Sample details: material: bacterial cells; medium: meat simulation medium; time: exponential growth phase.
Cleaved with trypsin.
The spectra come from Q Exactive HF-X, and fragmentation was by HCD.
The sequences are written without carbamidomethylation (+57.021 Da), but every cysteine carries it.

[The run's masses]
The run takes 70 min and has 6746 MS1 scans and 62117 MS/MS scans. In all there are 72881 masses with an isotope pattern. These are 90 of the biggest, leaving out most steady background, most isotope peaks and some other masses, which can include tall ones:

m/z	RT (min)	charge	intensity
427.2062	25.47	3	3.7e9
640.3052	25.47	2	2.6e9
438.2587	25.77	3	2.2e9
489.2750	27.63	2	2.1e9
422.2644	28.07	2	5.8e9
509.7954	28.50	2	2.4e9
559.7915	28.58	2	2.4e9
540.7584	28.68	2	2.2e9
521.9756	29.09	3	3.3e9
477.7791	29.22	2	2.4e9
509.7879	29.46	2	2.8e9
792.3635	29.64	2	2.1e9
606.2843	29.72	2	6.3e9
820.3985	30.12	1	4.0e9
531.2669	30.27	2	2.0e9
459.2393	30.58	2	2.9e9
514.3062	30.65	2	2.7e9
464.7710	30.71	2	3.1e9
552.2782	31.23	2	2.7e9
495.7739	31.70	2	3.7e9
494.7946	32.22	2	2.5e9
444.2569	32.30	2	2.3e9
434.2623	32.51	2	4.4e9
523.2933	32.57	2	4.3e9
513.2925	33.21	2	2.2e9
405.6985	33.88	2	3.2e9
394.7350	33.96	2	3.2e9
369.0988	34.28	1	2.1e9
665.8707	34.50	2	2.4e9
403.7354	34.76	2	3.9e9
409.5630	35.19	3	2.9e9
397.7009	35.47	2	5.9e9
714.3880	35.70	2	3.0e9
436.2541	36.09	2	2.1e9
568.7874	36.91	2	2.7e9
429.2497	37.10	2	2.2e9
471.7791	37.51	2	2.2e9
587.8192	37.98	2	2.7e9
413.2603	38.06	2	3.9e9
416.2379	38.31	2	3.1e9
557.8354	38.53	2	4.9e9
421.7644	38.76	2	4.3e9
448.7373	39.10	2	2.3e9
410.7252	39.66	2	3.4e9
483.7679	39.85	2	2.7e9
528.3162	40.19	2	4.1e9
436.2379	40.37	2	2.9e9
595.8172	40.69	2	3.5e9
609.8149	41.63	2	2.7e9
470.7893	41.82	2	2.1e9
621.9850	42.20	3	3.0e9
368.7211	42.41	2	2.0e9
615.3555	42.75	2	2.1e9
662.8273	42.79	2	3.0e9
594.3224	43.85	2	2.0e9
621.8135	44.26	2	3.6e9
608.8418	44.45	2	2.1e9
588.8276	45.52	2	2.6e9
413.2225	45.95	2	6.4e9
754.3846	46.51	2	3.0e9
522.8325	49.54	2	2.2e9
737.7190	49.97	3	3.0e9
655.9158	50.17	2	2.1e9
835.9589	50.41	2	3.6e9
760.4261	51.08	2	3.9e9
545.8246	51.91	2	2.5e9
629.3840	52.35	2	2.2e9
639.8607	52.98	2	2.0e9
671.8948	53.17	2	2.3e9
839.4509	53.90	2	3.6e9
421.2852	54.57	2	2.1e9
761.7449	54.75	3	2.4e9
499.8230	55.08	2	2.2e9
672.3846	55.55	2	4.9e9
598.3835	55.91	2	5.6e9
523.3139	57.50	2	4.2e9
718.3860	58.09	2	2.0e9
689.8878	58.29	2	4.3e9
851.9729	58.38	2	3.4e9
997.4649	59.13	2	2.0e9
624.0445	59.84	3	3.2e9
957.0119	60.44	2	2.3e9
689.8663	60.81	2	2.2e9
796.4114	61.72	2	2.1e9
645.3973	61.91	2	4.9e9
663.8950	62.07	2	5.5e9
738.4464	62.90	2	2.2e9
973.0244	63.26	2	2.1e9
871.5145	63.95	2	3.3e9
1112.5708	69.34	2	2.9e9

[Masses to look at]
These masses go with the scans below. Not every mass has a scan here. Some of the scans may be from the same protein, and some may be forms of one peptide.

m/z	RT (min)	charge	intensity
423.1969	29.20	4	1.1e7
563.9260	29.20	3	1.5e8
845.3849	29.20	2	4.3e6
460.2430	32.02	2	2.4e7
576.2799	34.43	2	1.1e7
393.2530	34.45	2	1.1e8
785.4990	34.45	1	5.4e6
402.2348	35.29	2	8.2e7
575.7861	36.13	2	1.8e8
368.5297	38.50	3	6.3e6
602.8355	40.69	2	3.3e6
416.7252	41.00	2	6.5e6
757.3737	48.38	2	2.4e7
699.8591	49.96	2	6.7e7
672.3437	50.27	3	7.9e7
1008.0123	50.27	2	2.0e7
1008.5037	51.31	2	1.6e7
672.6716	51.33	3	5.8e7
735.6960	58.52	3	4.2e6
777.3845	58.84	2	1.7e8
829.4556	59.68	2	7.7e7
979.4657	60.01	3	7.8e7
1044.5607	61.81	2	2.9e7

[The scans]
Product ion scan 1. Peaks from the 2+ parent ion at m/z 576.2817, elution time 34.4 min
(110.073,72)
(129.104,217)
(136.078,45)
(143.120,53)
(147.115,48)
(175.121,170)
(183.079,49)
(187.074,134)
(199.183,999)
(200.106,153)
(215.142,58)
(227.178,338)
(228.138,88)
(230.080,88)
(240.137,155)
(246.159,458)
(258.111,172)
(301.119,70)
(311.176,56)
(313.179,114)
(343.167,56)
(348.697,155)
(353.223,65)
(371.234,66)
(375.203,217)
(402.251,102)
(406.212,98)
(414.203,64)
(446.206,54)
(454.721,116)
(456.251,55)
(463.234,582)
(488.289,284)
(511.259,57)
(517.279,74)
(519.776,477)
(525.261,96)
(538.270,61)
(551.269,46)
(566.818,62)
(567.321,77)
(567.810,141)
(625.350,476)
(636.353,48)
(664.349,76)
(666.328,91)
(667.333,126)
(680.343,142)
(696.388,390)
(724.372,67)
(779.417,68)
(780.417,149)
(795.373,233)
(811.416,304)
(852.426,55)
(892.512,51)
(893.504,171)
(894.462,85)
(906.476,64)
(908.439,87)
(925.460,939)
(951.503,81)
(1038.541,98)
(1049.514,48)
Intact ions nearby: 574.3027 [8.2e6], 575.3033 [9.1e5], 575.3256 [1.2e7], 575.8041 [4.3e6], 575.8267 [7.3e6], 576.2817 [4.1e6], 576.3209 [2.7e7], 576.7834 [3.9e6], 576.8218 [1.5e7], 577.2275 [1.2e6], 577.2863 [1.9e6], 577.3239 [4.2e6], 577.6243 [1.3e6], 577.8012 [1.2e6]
Matched peaks: 175.121 = y1+, 402.251 = y3+, 517.279 = y4+, 680.343 = y5+, 795.373 = y6+, 187.074 = b2+, 258.111 = b3+, 136.078 = imm. Y
Best candidate: ADAVDYN[Deamidated]NLR
Confidence in the match: high, 90%
From: Isoleucine--tRNA ligase (ileS, A0A7Z8CYC5)

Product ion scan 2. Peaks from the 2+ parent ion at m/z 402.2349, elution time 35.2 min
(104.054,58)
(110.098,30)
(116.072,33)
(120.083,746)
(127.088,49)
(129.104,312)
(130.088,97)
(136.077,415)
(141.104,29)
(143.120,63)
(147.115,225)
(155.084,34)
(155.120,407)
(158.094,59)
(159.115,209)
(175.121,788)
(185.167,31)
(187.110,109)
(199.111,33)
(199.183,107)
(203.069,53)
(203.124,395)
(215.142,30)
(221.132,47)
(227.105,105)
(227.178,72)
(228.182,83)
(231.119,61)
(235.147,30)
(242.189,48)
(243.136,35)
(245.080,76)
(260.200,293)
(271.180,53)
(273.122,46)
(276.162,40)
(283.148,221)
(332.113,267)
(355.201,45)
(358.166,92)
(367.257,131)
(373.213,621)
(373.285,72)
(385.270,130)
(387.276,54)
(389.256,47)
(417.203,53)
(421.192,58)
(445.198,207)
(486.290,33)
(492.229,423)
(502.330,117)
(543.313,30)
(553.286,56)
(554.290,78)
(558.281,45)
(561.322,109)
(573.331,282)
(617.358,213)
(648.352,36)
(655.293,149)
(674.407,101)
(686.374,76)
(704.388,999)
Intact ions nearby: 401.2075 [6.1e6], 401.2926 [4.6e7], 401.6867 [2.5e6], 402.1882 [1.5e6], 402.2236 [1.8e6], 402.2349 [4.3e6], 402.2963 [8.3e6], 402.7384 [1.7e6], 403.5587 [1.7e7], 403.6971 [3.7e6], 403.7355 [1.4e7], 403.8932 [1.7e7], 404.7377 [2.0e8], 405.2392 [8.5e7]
Matched peaks: 147.115 = y1+, 260.200 = y2+, 373.285 = y3+, 502.330 = y4+, 617.358 = y5+, 704.388 = y6+, 187.110 = b2+, 129.104 = y1-H2O+, 130.088 = y1-NH3+, 242.189 = y2-H2O+, 686.374 = y6-H2O+, 159.115 = a2+, 332.113 = SDE internal, 358.166 = DEI internal, 445.198 = SDEI internal
Best candidate: VSDEILK
Confidence in the match: very high, 99%
From: Isoleucine--tRNA ligase (ileS, A0A7Z8CYC5)

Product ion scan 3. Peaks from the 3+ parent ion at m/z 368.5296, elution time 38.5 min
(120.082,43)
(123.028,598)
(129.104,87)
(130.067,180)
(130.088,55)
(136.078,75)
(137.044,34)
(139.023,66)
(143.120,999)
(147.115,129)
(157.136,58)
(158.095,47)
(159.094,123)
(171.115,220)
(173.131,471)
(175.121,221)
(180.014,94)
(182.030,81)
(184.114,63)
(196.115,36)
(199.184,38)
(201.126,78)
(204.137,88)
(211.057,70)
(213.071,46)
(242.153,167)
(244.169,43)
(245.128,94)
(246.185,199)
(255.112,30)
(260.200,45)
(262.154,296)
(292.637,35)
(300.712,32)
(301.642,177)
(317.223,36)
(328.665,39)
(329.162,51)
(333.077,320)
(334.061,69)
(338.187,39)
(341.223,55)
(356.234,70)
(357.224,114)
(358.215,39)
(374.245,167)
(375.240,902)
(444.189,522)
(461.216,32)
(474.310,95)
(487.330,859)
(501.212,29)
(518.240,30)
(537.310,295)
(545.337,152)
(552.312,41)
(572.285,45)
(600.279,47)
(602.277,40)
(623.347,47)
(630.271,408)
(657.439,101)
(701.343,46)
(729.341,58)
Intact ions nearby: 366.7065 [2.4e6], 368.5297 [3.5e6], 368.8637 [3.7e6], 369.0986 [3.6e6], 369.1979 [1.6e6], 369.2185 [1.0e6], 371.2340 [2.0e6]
Matched peaks: 175.121 = y1+, 262.154 = y2+, 375.240 = y3+, 474.310 = y4+, 329.162 = b3+, 444.189 = b4+, 630.271 = b5+, 729.341 = b6+, 158.095 = y1-NH3+, 245.128 = y2-NH3+, 358.215 = y3-NH3+, 255.112 = b2-NH3+, 602.277 = a5+, 701.343 = a6+, 159.094 = imm. W
Best candidate: DRGDWVISR
Confidence in the match: very high, 99%
From: Isoleucine--tRNA ligase (ileS, A0A7Z8CYC5)

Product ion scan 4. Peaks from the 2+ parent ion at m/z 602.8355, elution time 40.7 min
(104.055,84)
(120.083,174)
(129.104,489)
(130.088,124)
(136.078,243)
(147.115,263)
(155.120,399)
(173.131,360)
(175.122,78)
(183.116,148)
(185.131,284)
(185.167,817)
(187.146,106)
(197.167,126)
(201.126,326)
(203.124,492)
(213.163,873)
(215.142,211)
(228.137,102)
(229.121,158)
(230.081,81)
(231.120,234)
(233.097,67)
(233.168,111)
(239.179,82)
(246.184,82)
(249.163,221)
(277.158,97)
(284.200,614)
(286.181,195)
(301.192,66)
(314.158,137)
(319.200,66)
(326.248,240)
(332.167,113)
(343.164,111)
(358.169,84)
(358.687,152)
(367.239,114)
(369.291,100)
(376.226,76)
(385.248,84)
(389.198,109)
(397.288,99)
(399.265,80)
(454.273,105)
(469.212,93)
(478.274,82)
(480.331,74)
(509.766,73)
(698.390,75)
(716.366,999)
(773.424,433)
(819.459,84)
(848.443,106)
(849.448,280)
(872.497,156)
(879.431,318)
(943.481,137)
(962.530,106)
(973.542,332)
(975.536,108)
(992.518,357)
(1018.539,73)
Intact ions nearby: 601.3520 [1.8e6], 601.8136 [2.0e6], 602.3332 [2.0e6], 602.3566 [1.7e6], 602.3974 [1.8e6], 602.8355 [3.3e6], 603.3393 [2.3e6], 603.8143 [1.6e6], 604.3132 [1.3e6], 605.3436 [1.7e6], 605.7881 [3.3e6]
Matched peaks: 147.115 = y1+, 376.226 = y3+, 716.366 = y6+, 358.687 = y6++, 879.431 = y7+, 992.518 = y8+, 213.163 = b2+, 326.248 = b3+, 129.104 = y1-H2O+, 130.088 = y1-NH3+, 185.167 = a2+, 469.212 = PNEQ internal, 136.078 = imm. Y
Best candidate: LVLYPNEQTK
Confidence in the match: high, 90%
From: Isoleucine--tRNA ligase (ileS, A0A7Z8CYC5)

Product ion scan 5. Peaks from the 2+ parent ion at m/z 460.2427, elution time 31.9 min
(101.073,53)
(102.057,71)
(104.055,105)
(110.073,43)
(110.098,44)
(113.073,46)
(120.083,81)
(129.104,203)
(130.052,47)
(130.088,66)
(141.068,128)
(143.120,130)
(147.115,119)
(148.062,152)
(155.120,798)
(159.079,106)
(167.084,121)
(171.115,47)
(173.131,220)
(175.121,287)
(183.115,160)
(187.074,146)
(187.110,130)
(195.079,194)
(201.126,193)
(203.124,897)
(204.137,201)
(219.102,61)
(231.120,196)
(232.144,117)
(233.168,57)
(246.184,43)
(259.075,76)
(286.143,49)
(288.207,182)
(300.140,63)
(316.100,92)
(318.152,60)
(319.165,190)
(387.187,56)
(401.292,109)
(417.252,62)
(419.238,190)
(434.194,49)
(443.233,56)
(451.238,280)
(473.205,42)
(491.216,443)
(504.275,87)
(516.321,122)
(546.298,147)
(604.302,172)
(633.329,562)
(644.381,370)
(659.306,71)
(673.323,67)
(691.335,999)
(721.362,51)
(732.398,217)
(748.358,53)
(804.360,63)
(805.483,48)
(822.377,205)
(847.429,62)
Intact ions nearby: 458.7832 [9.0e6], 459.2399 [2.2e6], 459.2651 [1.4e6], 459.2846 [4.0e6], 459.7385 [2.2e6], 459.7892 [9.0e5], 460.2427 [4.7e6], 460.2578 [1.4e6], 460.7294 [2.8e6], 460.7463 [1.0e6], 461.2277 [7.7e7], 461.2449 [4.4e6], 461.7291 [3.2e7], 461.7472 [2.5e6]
Matched peaks: 175.121 = y1+, 288.207 = y2+, 401.292 = y3+, 516.321 = y4+, 644.381 = y6+, 316.100 = b3-NH3+, 101.073 = a1+, 451.238 = p-H2O++, 104.055 = imm. M
Best candidate: QM[Oxidation]GADIIR
Confidence in the match: high, 85%
Other contenders: QM[Oxidation]GADILR, very low, 15%
From: Isoleucine--tRNA ligase (ileS, A0A7Z8CYC5)
Likely co-fragmented peptide: VMSIGDDGK (2+, m/z 461.23): 147.115 = y1+, 204.137 = y2+, 231.120 = b2+, 318.152 = b3+, 319.165 = y3+, 434.194 = y4+, 491.216 = y5+, 604.302 = y6+, 691.335 = y7+, 822.377 = y8+

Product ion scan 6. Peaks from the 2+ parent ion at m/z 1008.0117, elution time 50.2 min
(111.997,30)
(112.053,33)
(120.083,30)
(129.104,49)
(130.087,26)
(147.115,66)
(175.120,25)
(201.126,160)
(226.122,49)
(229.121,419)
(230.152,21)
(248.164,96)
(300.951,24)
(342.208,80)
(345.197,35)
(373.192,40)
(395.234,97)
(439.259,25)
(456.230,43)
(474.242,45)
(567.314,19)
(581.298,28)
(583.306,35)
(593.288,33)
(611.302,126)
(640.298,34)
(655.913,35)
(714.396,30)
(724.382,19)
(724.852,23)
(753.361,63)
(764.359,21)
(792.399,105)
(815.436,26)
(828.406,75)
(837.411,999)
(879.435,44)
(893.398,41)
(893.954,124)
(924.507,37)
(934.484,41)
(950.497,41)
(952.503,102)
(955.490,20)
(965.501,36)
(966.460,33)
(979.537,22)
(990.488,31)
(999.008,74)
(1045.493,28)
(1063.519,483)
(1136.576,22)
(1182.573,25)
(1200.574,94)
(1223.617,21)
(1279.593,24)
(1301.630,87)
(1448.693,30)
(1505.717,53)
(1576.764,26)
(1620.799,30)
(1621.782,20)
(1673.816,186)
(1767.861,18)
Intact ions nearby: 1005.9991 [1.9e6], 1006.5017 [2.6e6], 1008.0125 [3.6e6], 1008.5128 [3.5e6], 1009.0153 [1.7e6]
Matched peaks: 147.115 = y1+, 248.164 = y2+, 395.234 = y3+, 581.298 = y5+, 792.399 = y7+, 879.435 = y8+, 966.460 = y9+, 1063.519 = y10+, 1200.574 = y11+, 1301.630 = y12+, 1448.693 = y13+, 724.852 = y13++, 1505.717 = y14+, 753.361 = y14++, 1576.764 = y15+, 1673.816 = y16+, 837.411 = y16++, 893.954 = y17++, 950.497 = y18++, 229.121 = b2+, 342.208 = b3+, 439.259 = b4+, 567.314 = b6+, 714.396 = b7+, 815.436 = b8+, 952.503 = b9+, 1136.576 = b11+, 1223.617 = b12+, 1620.799 = b16+, 1767.861 = b17+, 129.104 = y1-H2O+, 130.087 = y1-NH3+, 230.152 = y2-H2O+, 1045.493 = y10-H2O+, 1182.573 = y11-H2O+, 828.406 = y16-H2O++, 934.484 = b9-H2O+, 201.126 = a2+, 924.507 = a9+, 999.008 = p-H2O++, 226.122 = PAG internal, 373.192 = PAGF internal, 474.242 = PAGFT internal, 611.302 = PAGFTH internal, 120.083 = imm. F
Best candidate: DLLPAGFTHPSSPNGEFTK
Confidence in the match: very high, 99%
From: Isoleucine--tRNA ligase (ileS, A0A7Z8CYC5)

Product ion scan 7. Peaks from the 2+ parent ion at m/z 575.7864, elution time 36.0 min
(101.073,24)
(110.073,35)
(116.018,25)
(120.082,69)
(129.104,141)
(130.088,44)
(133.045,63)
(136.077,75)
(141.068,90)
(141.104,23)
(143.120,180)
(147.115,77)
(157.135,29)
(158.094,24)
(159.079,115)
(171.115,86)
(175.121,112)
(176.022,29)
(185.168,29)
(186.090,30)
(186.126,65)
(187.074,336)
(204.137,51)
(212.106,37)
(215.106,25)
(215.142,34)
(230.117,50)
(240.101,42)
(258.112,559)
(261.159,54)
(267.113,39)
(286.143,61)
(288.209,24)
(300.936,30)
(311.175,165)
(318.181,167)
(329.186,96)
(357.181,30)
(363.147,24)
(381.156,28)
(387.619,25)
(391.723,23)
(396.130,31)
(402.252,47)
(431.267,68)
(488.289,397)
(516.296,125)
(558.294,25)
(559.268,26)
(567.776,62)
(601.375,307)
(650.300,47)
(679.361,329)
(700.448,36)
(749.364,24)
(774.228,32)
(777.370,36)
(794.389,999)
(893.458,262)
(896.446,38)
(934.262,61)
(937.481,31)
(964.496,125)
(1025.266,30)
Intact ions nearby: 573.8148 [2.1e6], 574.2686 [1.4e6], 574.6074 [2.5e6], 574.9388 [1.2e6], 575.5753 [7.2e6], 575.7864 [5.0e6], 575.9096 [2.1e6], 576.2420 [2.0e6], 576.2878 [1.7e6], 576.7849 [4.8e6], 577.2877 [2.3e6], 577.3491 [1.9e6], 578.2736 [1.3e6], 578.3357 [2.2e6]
Compared with scan 1, this peptide measures about 0.99 Da lighter. Shared peaks include that scan's b2+, b3+, y1+ and y3+. Moved by the same mass: that scan's y4+ to 516.296, y5+ to 679.361, y6+ to 794.389.
Matched peaks: 175.121 = y1+, 288.209 = y2+, 402.252 = y3+, 516.296 = y4+, 679.361 = y5+, 794.389 = y6+, 893.458 = y7+, 964.496 = y8+, 187.074 = b2+, 258.112 = b3+, 357.181 = b4+, 158.094 = y1-NH3+, 777.370 = y6-NH3+, 240.101 = b3-H2O+, 159.079 = a2+, 230.117 = a3+, 329.186 = a4+, 143.120 = AV-CO internal, 171.115 = AV internal, 215.106 = VD internal, 286.143 = DAV internal, 136.077 = imm. Y
Best candidate: ADAVDYNNLR
Confidence in the match: very high, 99%
From: Isoleucine--tRNA ligase (ileS, A0A7Z8CYC5)

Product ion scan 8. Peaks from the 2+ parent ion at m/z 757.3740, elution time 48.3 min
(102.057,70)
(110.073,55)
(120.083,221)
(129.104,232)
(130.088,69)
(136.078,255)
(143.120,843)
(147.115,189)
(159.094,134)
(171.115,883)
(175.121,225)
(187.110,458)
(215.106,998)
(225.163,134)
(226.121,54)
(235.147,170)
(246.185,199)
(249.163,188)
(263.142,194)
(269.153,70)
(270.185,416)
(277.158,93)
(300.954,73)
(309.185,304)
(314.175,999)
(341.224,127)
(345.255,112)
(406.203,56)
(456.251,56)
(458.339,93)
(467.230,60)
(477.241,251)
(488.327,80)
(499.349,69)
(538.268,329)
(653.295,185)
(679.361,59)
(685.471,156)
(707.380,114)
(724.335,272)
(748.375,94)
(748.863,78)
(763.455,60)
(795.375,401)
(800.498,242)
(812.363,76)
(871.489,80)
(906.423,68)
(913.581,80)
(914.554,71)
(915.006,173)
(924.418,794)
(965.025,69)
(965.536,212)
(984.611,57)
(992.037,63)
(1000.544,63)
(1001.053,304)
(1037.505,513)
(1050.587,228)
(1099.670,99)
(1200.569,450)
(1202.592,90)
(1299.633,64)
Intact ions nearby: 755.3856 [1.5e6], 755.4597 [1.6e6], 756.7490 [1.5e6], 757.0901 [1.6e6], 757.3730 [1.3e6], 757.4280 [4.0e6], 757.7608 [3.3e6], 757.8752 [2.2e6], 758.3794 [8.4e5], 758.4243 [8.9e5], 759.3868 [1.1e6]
Matched peaks: 175.121 = y1+, 467.230 = y3+, 538.268 = y4+, 653.295 = y5+, 724.335 = y6+, 795.375 = y7+, 924.418 = y8+, 1037.505 = y9+, 1200.569 = y10+, 1299.633 = y11+, 215.106 = b2+, 314.175 = b3+, 477.241 = b4+, 187.110 = a2+, 748.863 = p-NH3++, 235.147 = VY-CO internal, 249.163 = YI-CO internal, 263.142 = VY internal, 277.158 = YI internal, 406.203 = YIE internal, 102.057 = imm. E, 136.078 = imm. Y
Best candidate: DVVYIEAADAYER
Confidence in the match: very high, 99%
From: Isoleucine--tRNA ligase (ileS, A0A7Z8CYC5)
Likely co-fragmented peptide: AVVATSAEEANKNAIDGGILVVK (3+, m/z 757.09): 147.115 = y1+, 171.115 = b2+, 246.185 = y2+, 270.185 = b3+, 341.224 = b4+, 345.255 = y3+, 458.339 = y4+, 685.471 = y7+, 800.498 = y8+, 913.581 = y9+

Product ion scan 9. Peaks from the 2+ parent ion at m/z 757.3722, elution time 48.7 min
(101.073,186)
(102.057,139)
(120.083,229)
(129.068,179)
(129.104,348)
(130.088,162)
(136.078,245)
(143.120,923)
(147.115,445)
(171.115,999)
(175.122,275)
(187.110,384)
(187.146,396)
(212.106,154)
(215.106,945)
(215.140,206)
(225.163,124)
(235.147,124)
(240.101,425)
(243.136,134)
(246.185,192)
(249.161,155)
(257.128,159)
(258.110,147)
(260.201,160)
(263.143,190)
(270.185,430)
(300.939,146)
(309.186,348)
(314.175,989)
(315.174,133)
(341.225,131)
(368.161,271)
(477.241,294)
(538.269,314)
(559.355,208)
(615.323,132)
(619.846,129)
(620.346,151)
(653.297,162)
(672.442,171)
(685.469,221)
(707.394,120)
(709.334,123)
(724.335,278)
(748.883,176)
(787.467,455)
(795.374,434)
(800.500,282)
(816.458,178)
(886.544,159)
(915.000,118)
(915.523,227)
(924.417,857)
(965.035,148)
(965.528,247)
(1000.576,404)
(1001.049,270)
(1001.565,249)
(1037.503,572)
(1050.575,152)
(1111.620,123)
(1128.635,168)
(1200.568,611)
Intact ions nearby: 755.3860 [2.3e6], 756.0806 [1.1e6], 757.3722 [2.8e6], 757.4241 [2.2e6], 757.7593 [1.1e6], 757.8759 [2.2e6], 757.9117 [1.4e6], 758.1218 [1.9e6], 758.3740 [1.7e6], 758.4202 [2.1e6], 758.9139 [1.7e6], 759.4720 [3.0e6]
Same precursor as scan 8 and at about the same time. The peaks in common include that scan's y1+, y4+, y5+, y6+, y7+, y8+, y9+ and y10+.
Matched peaks: 175.122 = y1+, 538.269 = y4+, 653.297 = y5+, 724.335 = y6+, 795.374 = y7+, 924.417 = y8+, 1037.503 = y9+, 1200.568 = y10+, 215.106 = b2+, 314.175 = b3+, 477.241 = b4+, 187.110 = a2+, 258.110 = AAD internal, 102.057 = imm. E, 136.078 = imm. Y
Best candidate: DVVYIEAADAYER
Confidence in the match: very high, 99%
From: Isoleucine--tRNA ligase (ileS, A0A7Z8CYC5)

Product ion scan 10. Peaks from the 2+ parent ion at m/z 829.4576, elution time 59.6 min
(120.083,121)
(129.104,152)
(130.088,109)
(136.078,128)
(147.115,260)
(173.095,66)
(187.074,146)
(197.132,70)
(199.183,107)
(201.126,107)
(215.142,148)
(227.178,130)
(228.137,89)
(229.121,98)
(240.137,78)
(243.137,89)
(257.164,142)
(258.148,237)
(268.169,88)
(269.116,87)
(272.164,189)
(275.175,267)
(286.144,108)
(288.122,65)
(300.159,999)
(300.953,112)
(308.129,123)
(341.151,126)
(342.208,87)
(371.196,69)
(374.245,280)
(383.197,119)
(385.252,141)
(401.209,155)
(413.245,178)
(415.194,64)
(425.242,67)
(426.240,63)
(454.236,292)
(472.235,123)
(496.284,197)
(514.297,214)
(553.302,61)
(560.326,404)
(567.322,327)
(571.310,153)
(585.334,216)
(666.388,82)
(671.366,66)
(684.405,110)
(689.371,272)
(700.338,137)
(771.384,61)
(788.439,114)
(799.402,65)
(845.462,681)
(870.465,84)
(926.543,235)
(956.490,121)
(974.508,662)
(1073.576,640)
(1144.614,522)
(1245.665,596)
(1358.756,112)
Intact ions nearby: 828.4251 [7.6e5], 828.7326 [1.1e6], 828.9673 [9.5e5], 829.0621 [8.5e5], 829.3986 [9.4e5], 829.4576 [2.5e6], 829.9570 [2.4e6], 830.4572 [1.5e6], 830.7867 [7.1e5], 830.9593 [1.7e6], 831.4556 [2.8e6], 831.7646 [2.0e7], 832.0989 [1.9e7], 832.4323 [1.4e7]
Matched peaks: 147.115 = y1+, 275.175 = y2+, 374.245 = y3+, 560.326 = y4+, 689.371 = y5+, 788.439 = y6+, 845.462 = y7+, 974.508 = y8+, 1073.576 = y9+, 1144.614 = y10+, 1245.665 = y11+, 1358.756 = y12+, 187.074 = b2+, 300.159 = b3+, 413.245 = b4+, 514.297 = b5+, 585.334 = b6+, 684.405 = b7+, 870.465 = b9+, 129.104 = y1-H2O+, 130.088 = y1-NH3+, 257.164 = y2-H2O+, 258.148 = y2-NH3+, 956.490 = y8-H2O+, 671.366 = y12-NH3++, 496.284 = b5-H2O+, 567.322 = b6-H2O+, 666.388 = b7-H2O+, 272.164 = a3+, 385.252 = a4+, 173.095 = TA internal, 197.132 = LT-H2O internal, 199.183 = IL-CO internal, 201.126 = DI-CO internal, 215.142 = LT internal, 227.178 = IL internal, 228.137 = VQ internal, 229.121 = DI internal, 286.144 = VEG internal, 342.208 = DIL internal, 401.209 = TAVE internal
Best candidate: ADILTAVEGVEWVQK
Confidence in the match: very high, 99%
From: Isoleucine--tRNA ligase (ileS, A0A7Z8CYC5)

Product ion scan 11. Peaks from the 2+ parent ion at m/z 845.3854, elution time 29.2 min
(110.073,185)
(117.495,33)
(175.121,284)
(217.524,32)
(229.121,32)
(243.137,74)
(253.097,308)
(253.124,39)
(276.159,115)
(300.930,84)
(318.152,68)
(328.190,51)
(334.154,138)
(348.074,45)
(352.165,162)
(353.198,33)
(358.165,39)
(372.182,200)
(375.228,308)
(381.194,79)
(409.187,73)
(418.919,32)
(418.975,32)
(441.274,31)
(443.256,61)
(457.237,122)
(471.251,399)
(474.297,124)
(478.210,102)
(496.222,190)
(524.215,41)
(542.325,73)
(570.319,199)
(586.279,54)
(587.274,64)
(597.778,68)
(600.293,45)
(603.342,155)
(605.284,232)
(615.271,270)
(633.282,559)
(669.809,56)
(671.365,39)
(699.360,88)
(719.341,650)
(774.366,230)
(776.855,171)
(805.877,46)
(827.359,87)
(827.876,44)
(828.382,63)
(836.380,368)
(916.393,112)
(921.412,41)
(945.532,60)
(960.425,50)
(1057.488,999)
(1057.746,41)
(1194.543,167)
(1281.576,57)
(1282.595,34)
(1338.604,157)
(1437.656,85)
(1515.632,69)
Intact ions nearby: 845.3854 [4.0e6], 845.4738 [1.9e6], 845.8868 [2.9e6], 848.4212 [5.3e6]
Matched peaks: 175.121 = y1+, 774.366 = y6+, 960.425 = y8+, 1057.488 = y9+, 1194.543 = y10+, 597.778 = y10++, 1281.576 = y11+, 1338.604 = y12+, 669.809 = y12++, 719.341 = y13++, 776.855 = y14++, 253.097 = b2+, 352.165 = b3+, 409.187 = b4+, 496.222 = b5+, 633.282 = b6+, 828.382 = y7-NH3+, 334.154 = b3-H2O+, 478.210 = b5-H2O+, 615.271 = b6-H2O+, 827.359 = b8-H2O+, 381.194 = a4+, 605.284 = a6+, 836.380 = p-H2O++, 110.073 = imm. H
Best candidate: HDVGSHPDAPNLCDR
Confidence in the match: very high, 99%
From: Isoleucine--tRNA ligase (ileS, A0A7Z8CYC5)

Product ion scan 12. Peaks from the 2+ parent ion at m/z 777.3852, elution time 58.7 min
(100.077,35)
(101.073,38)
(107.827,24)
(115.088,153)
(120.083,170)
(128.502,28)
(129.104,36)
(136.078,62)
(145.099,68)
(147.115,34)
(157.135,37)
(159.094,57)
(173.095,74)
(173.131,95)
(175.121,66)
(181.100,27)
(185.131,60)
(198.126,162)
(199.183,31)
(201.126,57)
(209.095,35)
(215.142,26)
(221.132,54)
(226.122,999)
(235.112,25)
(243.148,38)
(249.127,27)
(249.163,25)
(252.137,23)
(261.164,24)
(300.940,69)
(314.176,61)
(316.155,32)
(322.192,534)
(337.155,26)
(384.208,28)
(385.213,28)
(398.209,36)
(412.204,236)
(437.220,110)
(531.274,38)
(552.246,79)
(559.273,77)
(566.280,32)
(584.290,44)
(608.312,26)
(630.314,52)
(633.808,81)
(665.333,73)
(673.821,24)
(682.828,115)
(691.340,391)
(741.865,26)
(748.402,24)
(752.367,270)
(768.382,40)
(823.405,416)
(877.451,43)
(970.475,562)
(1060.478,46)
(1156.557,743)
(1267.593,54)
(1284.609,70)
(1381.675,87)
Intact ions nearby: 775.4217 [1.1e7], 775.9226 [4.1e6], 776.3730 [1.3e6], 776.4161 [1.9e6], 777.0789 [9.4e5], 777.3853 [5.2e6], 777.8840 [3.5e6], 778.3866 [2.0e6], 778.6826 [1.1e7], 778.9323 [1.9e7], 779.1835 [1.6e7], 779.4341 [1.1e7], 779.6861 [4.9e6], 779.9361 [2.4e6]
Matched peaks: 175.121 = y1+, 322.192 = y2+, 437.220 = y3+, 552.246 = y4+, 665.333 = y5+, 752.367 = y6+, 823.405 = y7+, 412.204 = y7++, 970.475 = y8+, 1156.557 = y9+, 1284.609 = y10+, 1381.675 = y11+, 691.340 = y11++, 741.865 = y12++, 173.095 = b2+, 398.209 = b4+, 584.290 = b5+, 1267.593 = y10-NH3+, 633.808 = y10-H2O++, 682.828 = y11-NH3++, 252.137 = b3-H2O+, 566.280 = b5-H2O+, 145.099 = a2+, 768.382 = p-H2O++, 173.131 = SI-CO internal, 198.126 = PQ-CO internal, 201.126 = SI internal, 226.122 = PQ internal, 316.155 = SID internal, 559.273 = PQWF internal, 630.314 = PQWFA internal, 101.073 = imm. Q, 120.083 = imm. F, 159.094 = imm. W
Best candidate: ATPQWFASIDDFR
Confidence in the match: very high, 99%
From: Isoleucine--tRNA ligase (ileS, A0A7Z8CYC5)

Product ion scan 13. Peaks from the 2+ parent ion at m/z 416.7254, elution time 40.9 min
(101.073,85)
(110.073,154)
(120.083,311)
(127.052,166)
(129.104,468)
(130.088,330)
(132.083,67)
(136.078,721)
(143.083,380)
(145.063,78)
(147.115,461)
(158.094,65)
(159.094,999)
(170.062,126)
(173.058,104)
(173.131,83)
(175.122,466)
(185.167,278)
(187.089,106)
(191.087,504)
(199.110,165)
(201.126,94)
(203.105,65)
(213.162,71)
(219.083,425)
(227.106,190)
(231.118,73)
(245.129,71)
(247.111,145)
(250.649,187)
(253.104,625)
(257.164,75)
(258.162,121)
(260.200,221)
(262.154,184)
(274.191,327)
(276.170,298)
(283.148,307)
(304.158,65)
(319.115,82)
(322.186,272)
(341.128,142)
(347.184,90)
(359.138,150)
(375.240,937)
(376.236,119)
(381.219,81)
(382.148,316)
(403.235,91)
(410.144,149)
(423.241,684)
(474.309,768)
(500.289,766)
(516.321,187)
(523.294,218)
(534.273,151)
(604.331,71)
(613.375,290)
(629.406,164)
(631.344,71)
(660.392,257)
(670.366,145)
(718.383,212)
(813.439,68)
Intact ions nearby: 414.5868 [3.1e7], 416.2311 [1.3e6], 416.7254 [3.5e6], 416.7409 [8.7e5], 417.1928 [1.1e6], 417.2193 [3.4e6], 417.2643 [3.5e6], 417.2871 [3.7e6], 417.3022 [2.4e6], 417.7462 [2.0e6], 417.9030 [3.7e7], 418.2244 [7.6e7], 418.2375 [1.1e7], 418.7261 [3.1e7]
Compared with scan 3, this peptide measures about 271.13 Da lighter. Shared peaks include scan 3's y1+, y2+, y3+ and y4+. Shifted by that mass: that scan's b4+ to 173.058 (b2+ here), b5+ to 359.138 (b3+ here).
Matched peaks: 175.122 = y1+, 262.154 = y2+, 375.240 = y3+, 474.309 = y4+, 660.392 = y5+, 173.058 = b2+, 359.138 = b3+, 158.094 = y1-NH3+, 245.129 = y2-NH3+, 322.186 = y5-NH3++, 341.128 = b3-H2O+, 145.063 = a2+, 159.094 = imm. W
Best candidate: GDWVISR
Confidence in the match: very high, 99%
From: Isoleucine--tRNA ligase (ileS, A0A7Z8CYC5)

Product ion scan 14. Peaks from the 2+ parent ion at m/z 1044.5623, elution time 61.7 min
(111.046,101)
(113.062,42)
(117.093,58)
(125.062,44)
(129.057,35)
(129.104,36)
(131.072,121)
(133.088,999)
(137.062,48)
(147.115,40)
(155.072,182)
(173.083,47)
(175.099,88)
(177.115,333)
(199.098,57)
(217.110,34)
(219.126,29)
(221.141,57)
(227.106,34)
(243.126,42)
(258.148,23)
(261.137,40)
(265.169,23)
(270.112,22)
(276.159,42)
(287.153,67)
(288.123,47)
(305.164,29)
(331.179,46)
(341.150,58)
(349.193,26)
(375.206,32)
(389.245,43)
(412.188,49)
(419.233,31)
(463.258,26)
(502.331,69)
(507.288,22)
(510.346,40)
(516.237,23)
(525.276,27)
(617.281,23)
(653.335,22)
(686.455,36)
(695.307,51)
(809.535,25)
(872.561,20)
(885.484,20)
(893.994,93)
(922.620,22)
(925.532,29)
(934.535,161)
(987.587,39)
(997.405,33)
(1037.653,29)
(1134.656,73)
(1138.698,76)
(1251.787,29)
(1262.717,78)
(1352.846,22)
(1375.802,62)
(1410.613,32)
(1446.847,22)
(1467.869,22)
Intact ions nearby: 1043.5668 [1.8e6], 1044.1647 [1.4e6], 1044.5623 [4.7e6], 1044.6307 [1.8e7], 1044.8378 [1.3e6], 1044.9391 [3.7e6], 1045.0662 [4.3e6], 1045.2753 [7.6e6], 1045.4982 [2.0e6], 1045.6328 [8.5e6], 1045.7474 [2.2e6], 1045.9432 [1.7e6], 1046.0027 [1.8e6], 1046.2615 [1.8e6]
Matched peaks: 147.115 = y1+, 276.159 = y2+, 389.245 = y3+, 502.331 = y4+, 686.455 = y6+, 872.561 = y8+, 987.587 = y9+, 1134.656 = y10+, 1262.717 = y11+, 1375.802 = y12+, 1446.847 = y13+, 893.994 = y16++, 129.104 = y1-H2O+, 258.148 = y2-H2O+, 885.484 = y16-NH3++, 695.307 = b7-H2O+
Best candidate: ETAPENALQFDSVAILIEK
Confidence in the match: very high, 99%
From: Isoleucine--tRNA ligase (ileS, A0A7Z8CYC5)

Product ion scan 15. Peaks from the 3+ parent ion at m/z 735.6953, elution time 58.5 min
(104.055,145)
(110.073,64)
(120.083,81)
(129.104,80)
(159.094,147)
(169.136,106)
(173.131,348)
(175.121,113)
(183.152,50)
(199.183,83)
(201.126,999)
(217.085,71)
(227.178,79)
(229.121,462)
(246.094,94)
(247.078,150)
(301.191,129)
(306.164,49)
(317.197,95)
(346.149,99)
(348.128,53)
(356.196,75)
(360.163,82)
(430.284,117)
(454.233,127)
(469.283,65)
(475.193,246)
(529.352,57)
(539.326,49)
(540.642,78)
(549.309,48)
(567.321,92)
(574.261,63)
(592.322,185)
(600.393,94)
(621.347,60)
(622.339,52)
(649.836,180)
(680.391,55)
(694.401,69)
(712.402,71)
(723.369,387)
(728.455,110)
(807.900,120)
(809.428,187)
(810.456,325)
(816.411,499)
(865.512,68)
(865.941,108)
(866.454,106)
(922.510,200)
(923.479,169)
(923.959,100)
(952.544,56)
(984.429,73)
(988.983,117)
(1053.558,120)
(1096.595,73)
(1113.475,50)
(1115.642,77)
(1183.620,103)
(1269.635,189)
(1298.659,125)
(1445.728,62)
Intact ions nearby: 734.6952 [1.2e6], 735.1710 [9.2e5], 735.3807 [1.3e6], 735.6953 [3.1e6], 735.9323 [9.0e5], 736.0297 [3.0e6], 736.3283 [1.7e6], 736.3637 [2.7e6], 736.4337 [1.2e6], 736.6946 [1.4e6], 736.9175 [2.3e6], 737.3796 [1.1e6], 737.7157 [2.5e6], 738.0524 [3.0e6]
Matched peaks: 175.121 = y1+, 317.197 = y3+, 430.284 = y4+, 529.352 = y5+, 600.393 = y6+, 728.455 = y7+, 865.512 = y8+, 952.544 = y9+, 1096.595 = y11+, 592.322 = y12++, 1298.659 = y13+, 649.836 = y13++, 1445.728 = y14+, 723.369 = y14++, 816.411 = y15++, 865.941 = y16++, 988.983 = y18++, 229.121 = b2+, 360.163 = b3+, 475.193 = b4+, 574.261 = b5+, 807.900 = y15-NH3++, 201.126 = a2+, 247.078 = MD internal, 346.149 = MDV internal, 104.055 = imm. M, 110.073 = imm. H, 120.083 = imm. F, 159.094 = imm. W
Best candidate: DIMDVWFDSGSSHQAVLAAR
Confidence in the match: very high, 99%
From: Isoleucine--tRNA ligase (ileS, A0A7Z8CYC5)

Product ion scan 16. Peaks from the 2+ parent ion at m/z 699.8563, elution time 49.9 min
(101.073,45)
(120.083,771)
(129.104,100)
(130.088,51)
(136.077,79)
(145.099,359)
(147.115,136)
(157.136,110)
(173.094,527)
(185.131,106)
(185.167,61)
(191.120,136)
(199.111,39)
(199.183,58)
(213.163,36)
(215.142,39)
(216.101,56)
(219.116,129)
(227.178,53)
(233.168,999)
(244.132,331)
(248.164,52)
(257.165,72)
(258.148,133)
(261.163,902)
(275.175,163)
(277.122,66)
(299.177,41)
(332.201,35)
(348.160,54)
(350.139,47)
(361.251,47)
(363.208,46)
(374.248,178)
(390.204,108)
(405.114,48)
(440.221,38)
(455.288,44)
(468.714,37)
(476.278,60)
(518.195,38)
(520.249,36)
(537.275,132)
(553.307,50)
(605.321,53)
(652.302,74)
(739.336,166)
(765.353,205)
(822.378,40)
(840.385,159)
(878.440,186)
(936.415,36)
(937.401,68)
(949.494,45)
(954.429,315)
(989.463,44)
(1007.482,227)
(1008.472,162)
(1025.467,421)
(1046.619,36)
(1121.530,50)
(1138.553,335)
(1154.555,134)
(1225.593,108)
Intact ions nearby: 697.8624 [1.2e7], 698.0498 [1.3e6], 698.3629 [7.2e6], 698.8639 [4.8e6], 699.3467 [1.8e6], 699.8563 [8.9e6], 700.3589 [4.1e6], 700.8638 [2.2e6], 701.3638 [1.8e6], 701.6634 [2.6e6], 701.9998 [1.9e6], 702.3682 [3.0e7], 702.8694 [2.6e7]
Matched peaks: 147.115 = y1+, 275.175 = y2+, 390.204 = y3+, 537.275 = y4+, 652.302 = y5+, 739.336 = y6+, 840.385 = y7+, 954.429 = y8+, 1025.467 = y9+, 1138.553 = y10+, 261.163 = b2+, 374.248 = b3+, 129.104 = y1-H2O+, 130.088 = y1-NH3+, 257.165 = y2-H2O+, 258.148 = y2-NH3+, 520.249 = y4-NH3+, 822.378 = y7-H2O+, 936.415 = y8-H2O+, 937.401 = y8-NH3+, 468.714 = y8-H2O++, 1121.530 = y10-NH3+, 233.168 = a2+, 157.136 = LA-CO internal, 185.131 = LA internal, 199.183 = LL-CO internal, 216.101 = NT internal, 227.178 = LL internal, 299.177 = LAN internal, 350.139 = SDF internal, 101.073 = imm. Q, 120.083 = imm. F
Best candidate: FLLANTSDFDQK
Confidence in the match: very high, 99%
From: Isoleucine--tRNA ligase (ileS, A0A7Z8CYC5)

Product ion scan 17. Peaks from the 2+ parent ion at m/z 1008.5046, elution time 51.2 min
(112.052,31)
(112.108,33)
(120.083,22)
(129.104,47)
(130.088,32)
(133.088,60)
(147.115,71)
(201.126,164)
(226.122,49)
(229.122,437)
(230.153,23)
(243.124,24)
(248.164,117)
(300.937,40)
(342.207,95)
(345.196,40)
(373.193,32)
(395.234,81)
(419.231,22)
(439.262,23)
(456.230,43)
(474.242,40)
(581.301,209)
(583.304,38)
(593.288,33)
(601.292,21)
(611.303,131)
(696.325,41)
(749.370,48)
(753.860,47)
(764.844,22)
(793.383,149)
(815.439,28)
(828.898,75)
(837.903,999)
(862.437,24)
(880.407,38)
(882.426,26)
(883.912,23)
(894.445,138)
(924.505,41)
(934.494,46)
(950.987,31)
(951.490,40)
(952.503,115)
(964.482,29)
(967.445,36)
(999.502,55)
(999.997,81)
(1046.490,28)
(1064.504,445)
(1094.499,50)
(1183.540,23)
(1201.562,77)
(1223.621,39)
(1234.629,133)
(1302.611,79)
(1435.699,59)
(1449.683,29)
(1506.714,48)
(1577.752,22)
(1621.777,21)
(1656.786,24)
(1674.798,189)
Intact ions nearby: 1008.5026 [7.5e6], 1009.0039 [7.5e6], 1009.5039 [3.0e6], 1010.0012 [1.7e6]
Against scan 6, this peptide measures about 0.99 Da heavier. Recurring here: that scan's b4+, b8+, b9+, b12+, y1+, y2+, y3+ and y5+. Moved by the same mass: that scan's b16+ to 1621.777, y7+ to 793.383, y8+ to 880.407, y9+ to 967.445, y10+ to 1064.504.
Matched peaks: 147.115 = y1+, 248.164 = y2+, 395.234 = y3+, 581.301 = y5+, 696.325 = y6+, 793.383 = y7+, 880.407 = y8+, 967.445 = y9+, 1064.504 = y10+, 1201.562 = y11+, 601.292 = y11++, 1302.611 = y12+, 1449.683 = y13+, 1506.714 = y14+, 753.860 = y14++, 1577.752 = y15+, 1674.798 = y16+, 837.903 = y16++, 894.445 = y17++, 950.987 = y18++, 229.122 = b2+, 342.207 = b3+, 439.262 = b4+, 815.439 = b8+, 952.503 = b9+, 1223.621 = b12+, 1435.699 = b14+, 1621.777 = b16+, 129.104 = y1-H2O+, 130.088 = y1-NH3+, 230.153 = y2-H2O+, 1046.490 = y10-H2O+, 1656.786 = y16-H2O+, 828.898 = y16-H2O++, 934.494 = b9-H2O+, 201.126 = a2+, 924.505 = a9+, 999.502 = p-H2O++, 999.997 = p-NH3++, 226.122 = PAG internal, 373.193 = PAGF internal, 474.242 = PAGFT internal, 611.303 = PAGFTH internal, 120.083 = imm. F, 951.490 = y18++ M+1
Best candidate: DLLPAGFTHPSSPN[Deamidated]GEFTK
Confidence in the match: very high, 99%
From: Isoleucine--tRNA ligase (ileS, A0A7Z8CYC5)

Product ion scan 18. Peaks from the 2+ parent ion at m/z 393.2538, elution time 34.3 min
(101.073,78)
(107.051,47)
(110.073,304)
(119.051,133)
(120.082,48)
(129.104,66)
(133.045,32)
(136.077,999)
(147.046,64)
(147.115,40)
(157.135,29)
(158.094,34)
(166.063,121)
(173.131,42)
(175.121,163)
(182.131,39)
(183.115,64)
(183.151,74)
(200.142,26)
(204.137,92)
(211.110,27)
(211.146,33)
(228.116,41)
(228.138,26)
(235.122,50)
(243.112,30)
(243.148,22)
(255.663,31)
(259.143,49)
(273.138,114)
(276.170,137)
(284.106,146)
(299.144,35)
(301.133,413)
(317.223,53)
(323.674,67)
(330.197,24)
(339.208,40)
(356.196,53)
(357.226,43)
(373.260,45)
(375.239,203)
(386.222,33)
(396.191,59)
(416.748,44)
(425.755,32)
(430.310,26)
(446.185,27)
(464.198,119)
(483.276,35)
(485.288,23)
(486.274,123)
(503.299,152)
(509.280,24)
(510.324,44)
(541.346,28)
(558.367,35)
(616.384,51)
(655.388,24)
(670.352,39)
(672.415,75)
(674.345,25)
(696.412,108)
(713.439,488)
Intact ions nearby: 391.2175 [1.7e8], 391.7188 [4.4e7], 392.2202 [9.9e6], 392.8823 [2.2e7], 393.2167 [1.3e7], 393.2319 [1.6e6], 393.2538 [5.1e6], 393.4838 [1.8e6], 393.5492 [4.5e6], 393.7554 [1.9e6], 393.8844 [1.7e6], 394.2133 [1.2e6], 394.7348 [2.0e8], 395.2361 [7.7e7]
Matched peaks: 147.115 = y1+, 204.137 = y2+, 317.223 = y3+, 430.310 = y4+, 558.367 = y5+, 672.415 = y6+, 228.138 = b2+, 356.196 = b3+, 129.104 = y1-H2O+, 541.346 = y5-NH3+, 655.388 = y6-NH3+, 211.110 = b2-NH3+, 200.142 = a2+, 101.073 = imm. Q
Best candidate: LNQLIGK
Confidence in the match: high, 90%
From: Isoleucine--tRNA ligase (ileS, A0A7Z8CYC5)
Likely co-fragmented peptide: YYHPLQVTR (3+, m/z 392.88): 175.121 = y1+, 276.170 = y2+, 375.239 = y3+, 464.198 = b3+, 503.299 = y4+, 616.384 = y5+, 713.439 = y6+

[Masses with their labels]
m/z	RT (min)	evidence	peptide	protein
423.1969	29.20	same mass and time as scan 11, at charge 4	HDVGSHPDAPNLCDR	ileS
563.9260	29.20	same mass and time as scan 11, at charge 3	HDVGSHPDAPNLCDR	ileS
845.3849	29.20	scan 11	HDVGSHPDAPNLCDR	ileS
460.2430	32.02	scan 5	QM[Oxidation]GADIIR	ileS
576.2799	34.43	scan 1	ADAVDYN[Deamidated]NLR	ileS
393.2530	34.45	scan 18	LNQLIGK	ileS
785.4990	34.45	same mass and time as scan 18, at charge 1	LNQLIGK	ileS
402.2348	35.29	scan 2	VSDEILK	ileS
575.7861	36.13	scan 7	ADAVDYNNLR	ileS
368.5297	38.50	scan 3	DRGDWVISR	ileS
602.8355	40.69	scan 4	LVLYPNEQTK	ileS
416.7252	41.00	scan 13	GDWVISR	ileS
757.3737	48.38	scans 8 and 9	DVVYIEAADAYER	ileS
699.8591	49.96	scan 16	FLLANTSDFDQK	ileS
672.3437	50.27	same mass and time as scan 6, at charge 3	DLLPAGFTHPSSPNGEFTK	ileS
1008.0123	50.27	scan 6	DLLPAGFTHPSSPNGEFTK	ileS
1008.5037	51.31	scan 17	DLLPAGFTHPSSPN[Deamidated]GEFTK	ileS
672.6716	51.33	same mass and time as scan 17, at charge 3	DLLPAGFTHPSSPN[Deamidated]GEFTK	ileS
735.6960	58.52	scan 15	DIMDVWFDSGSSHQAVLAAR	ileS
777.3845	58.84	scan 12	ATPQWFASIDDFR	ileS
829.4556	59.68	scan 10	ADILTAVEGVEWVQK	ileS
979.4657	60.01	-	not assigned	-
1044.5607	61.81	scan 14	ETAPENALQFDSVAILIEK	ileS

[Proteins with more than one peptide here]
- Scans 1, 2, 3, 4, 5, 6, 7, 8, 9, 10, 11, 12, 13, 14, 15, 16, 17 and 18: 15 peptides of Isoleucine--tRNA ligase (ileS, A0A7Z8CYC5). These scans cover residues 406-433, 445-453, 500-518, 521-540, 610-617, 631-637, 652-673, 683-689, 724-736, 828-837, 863-881 and 895-909 of its 928 residues.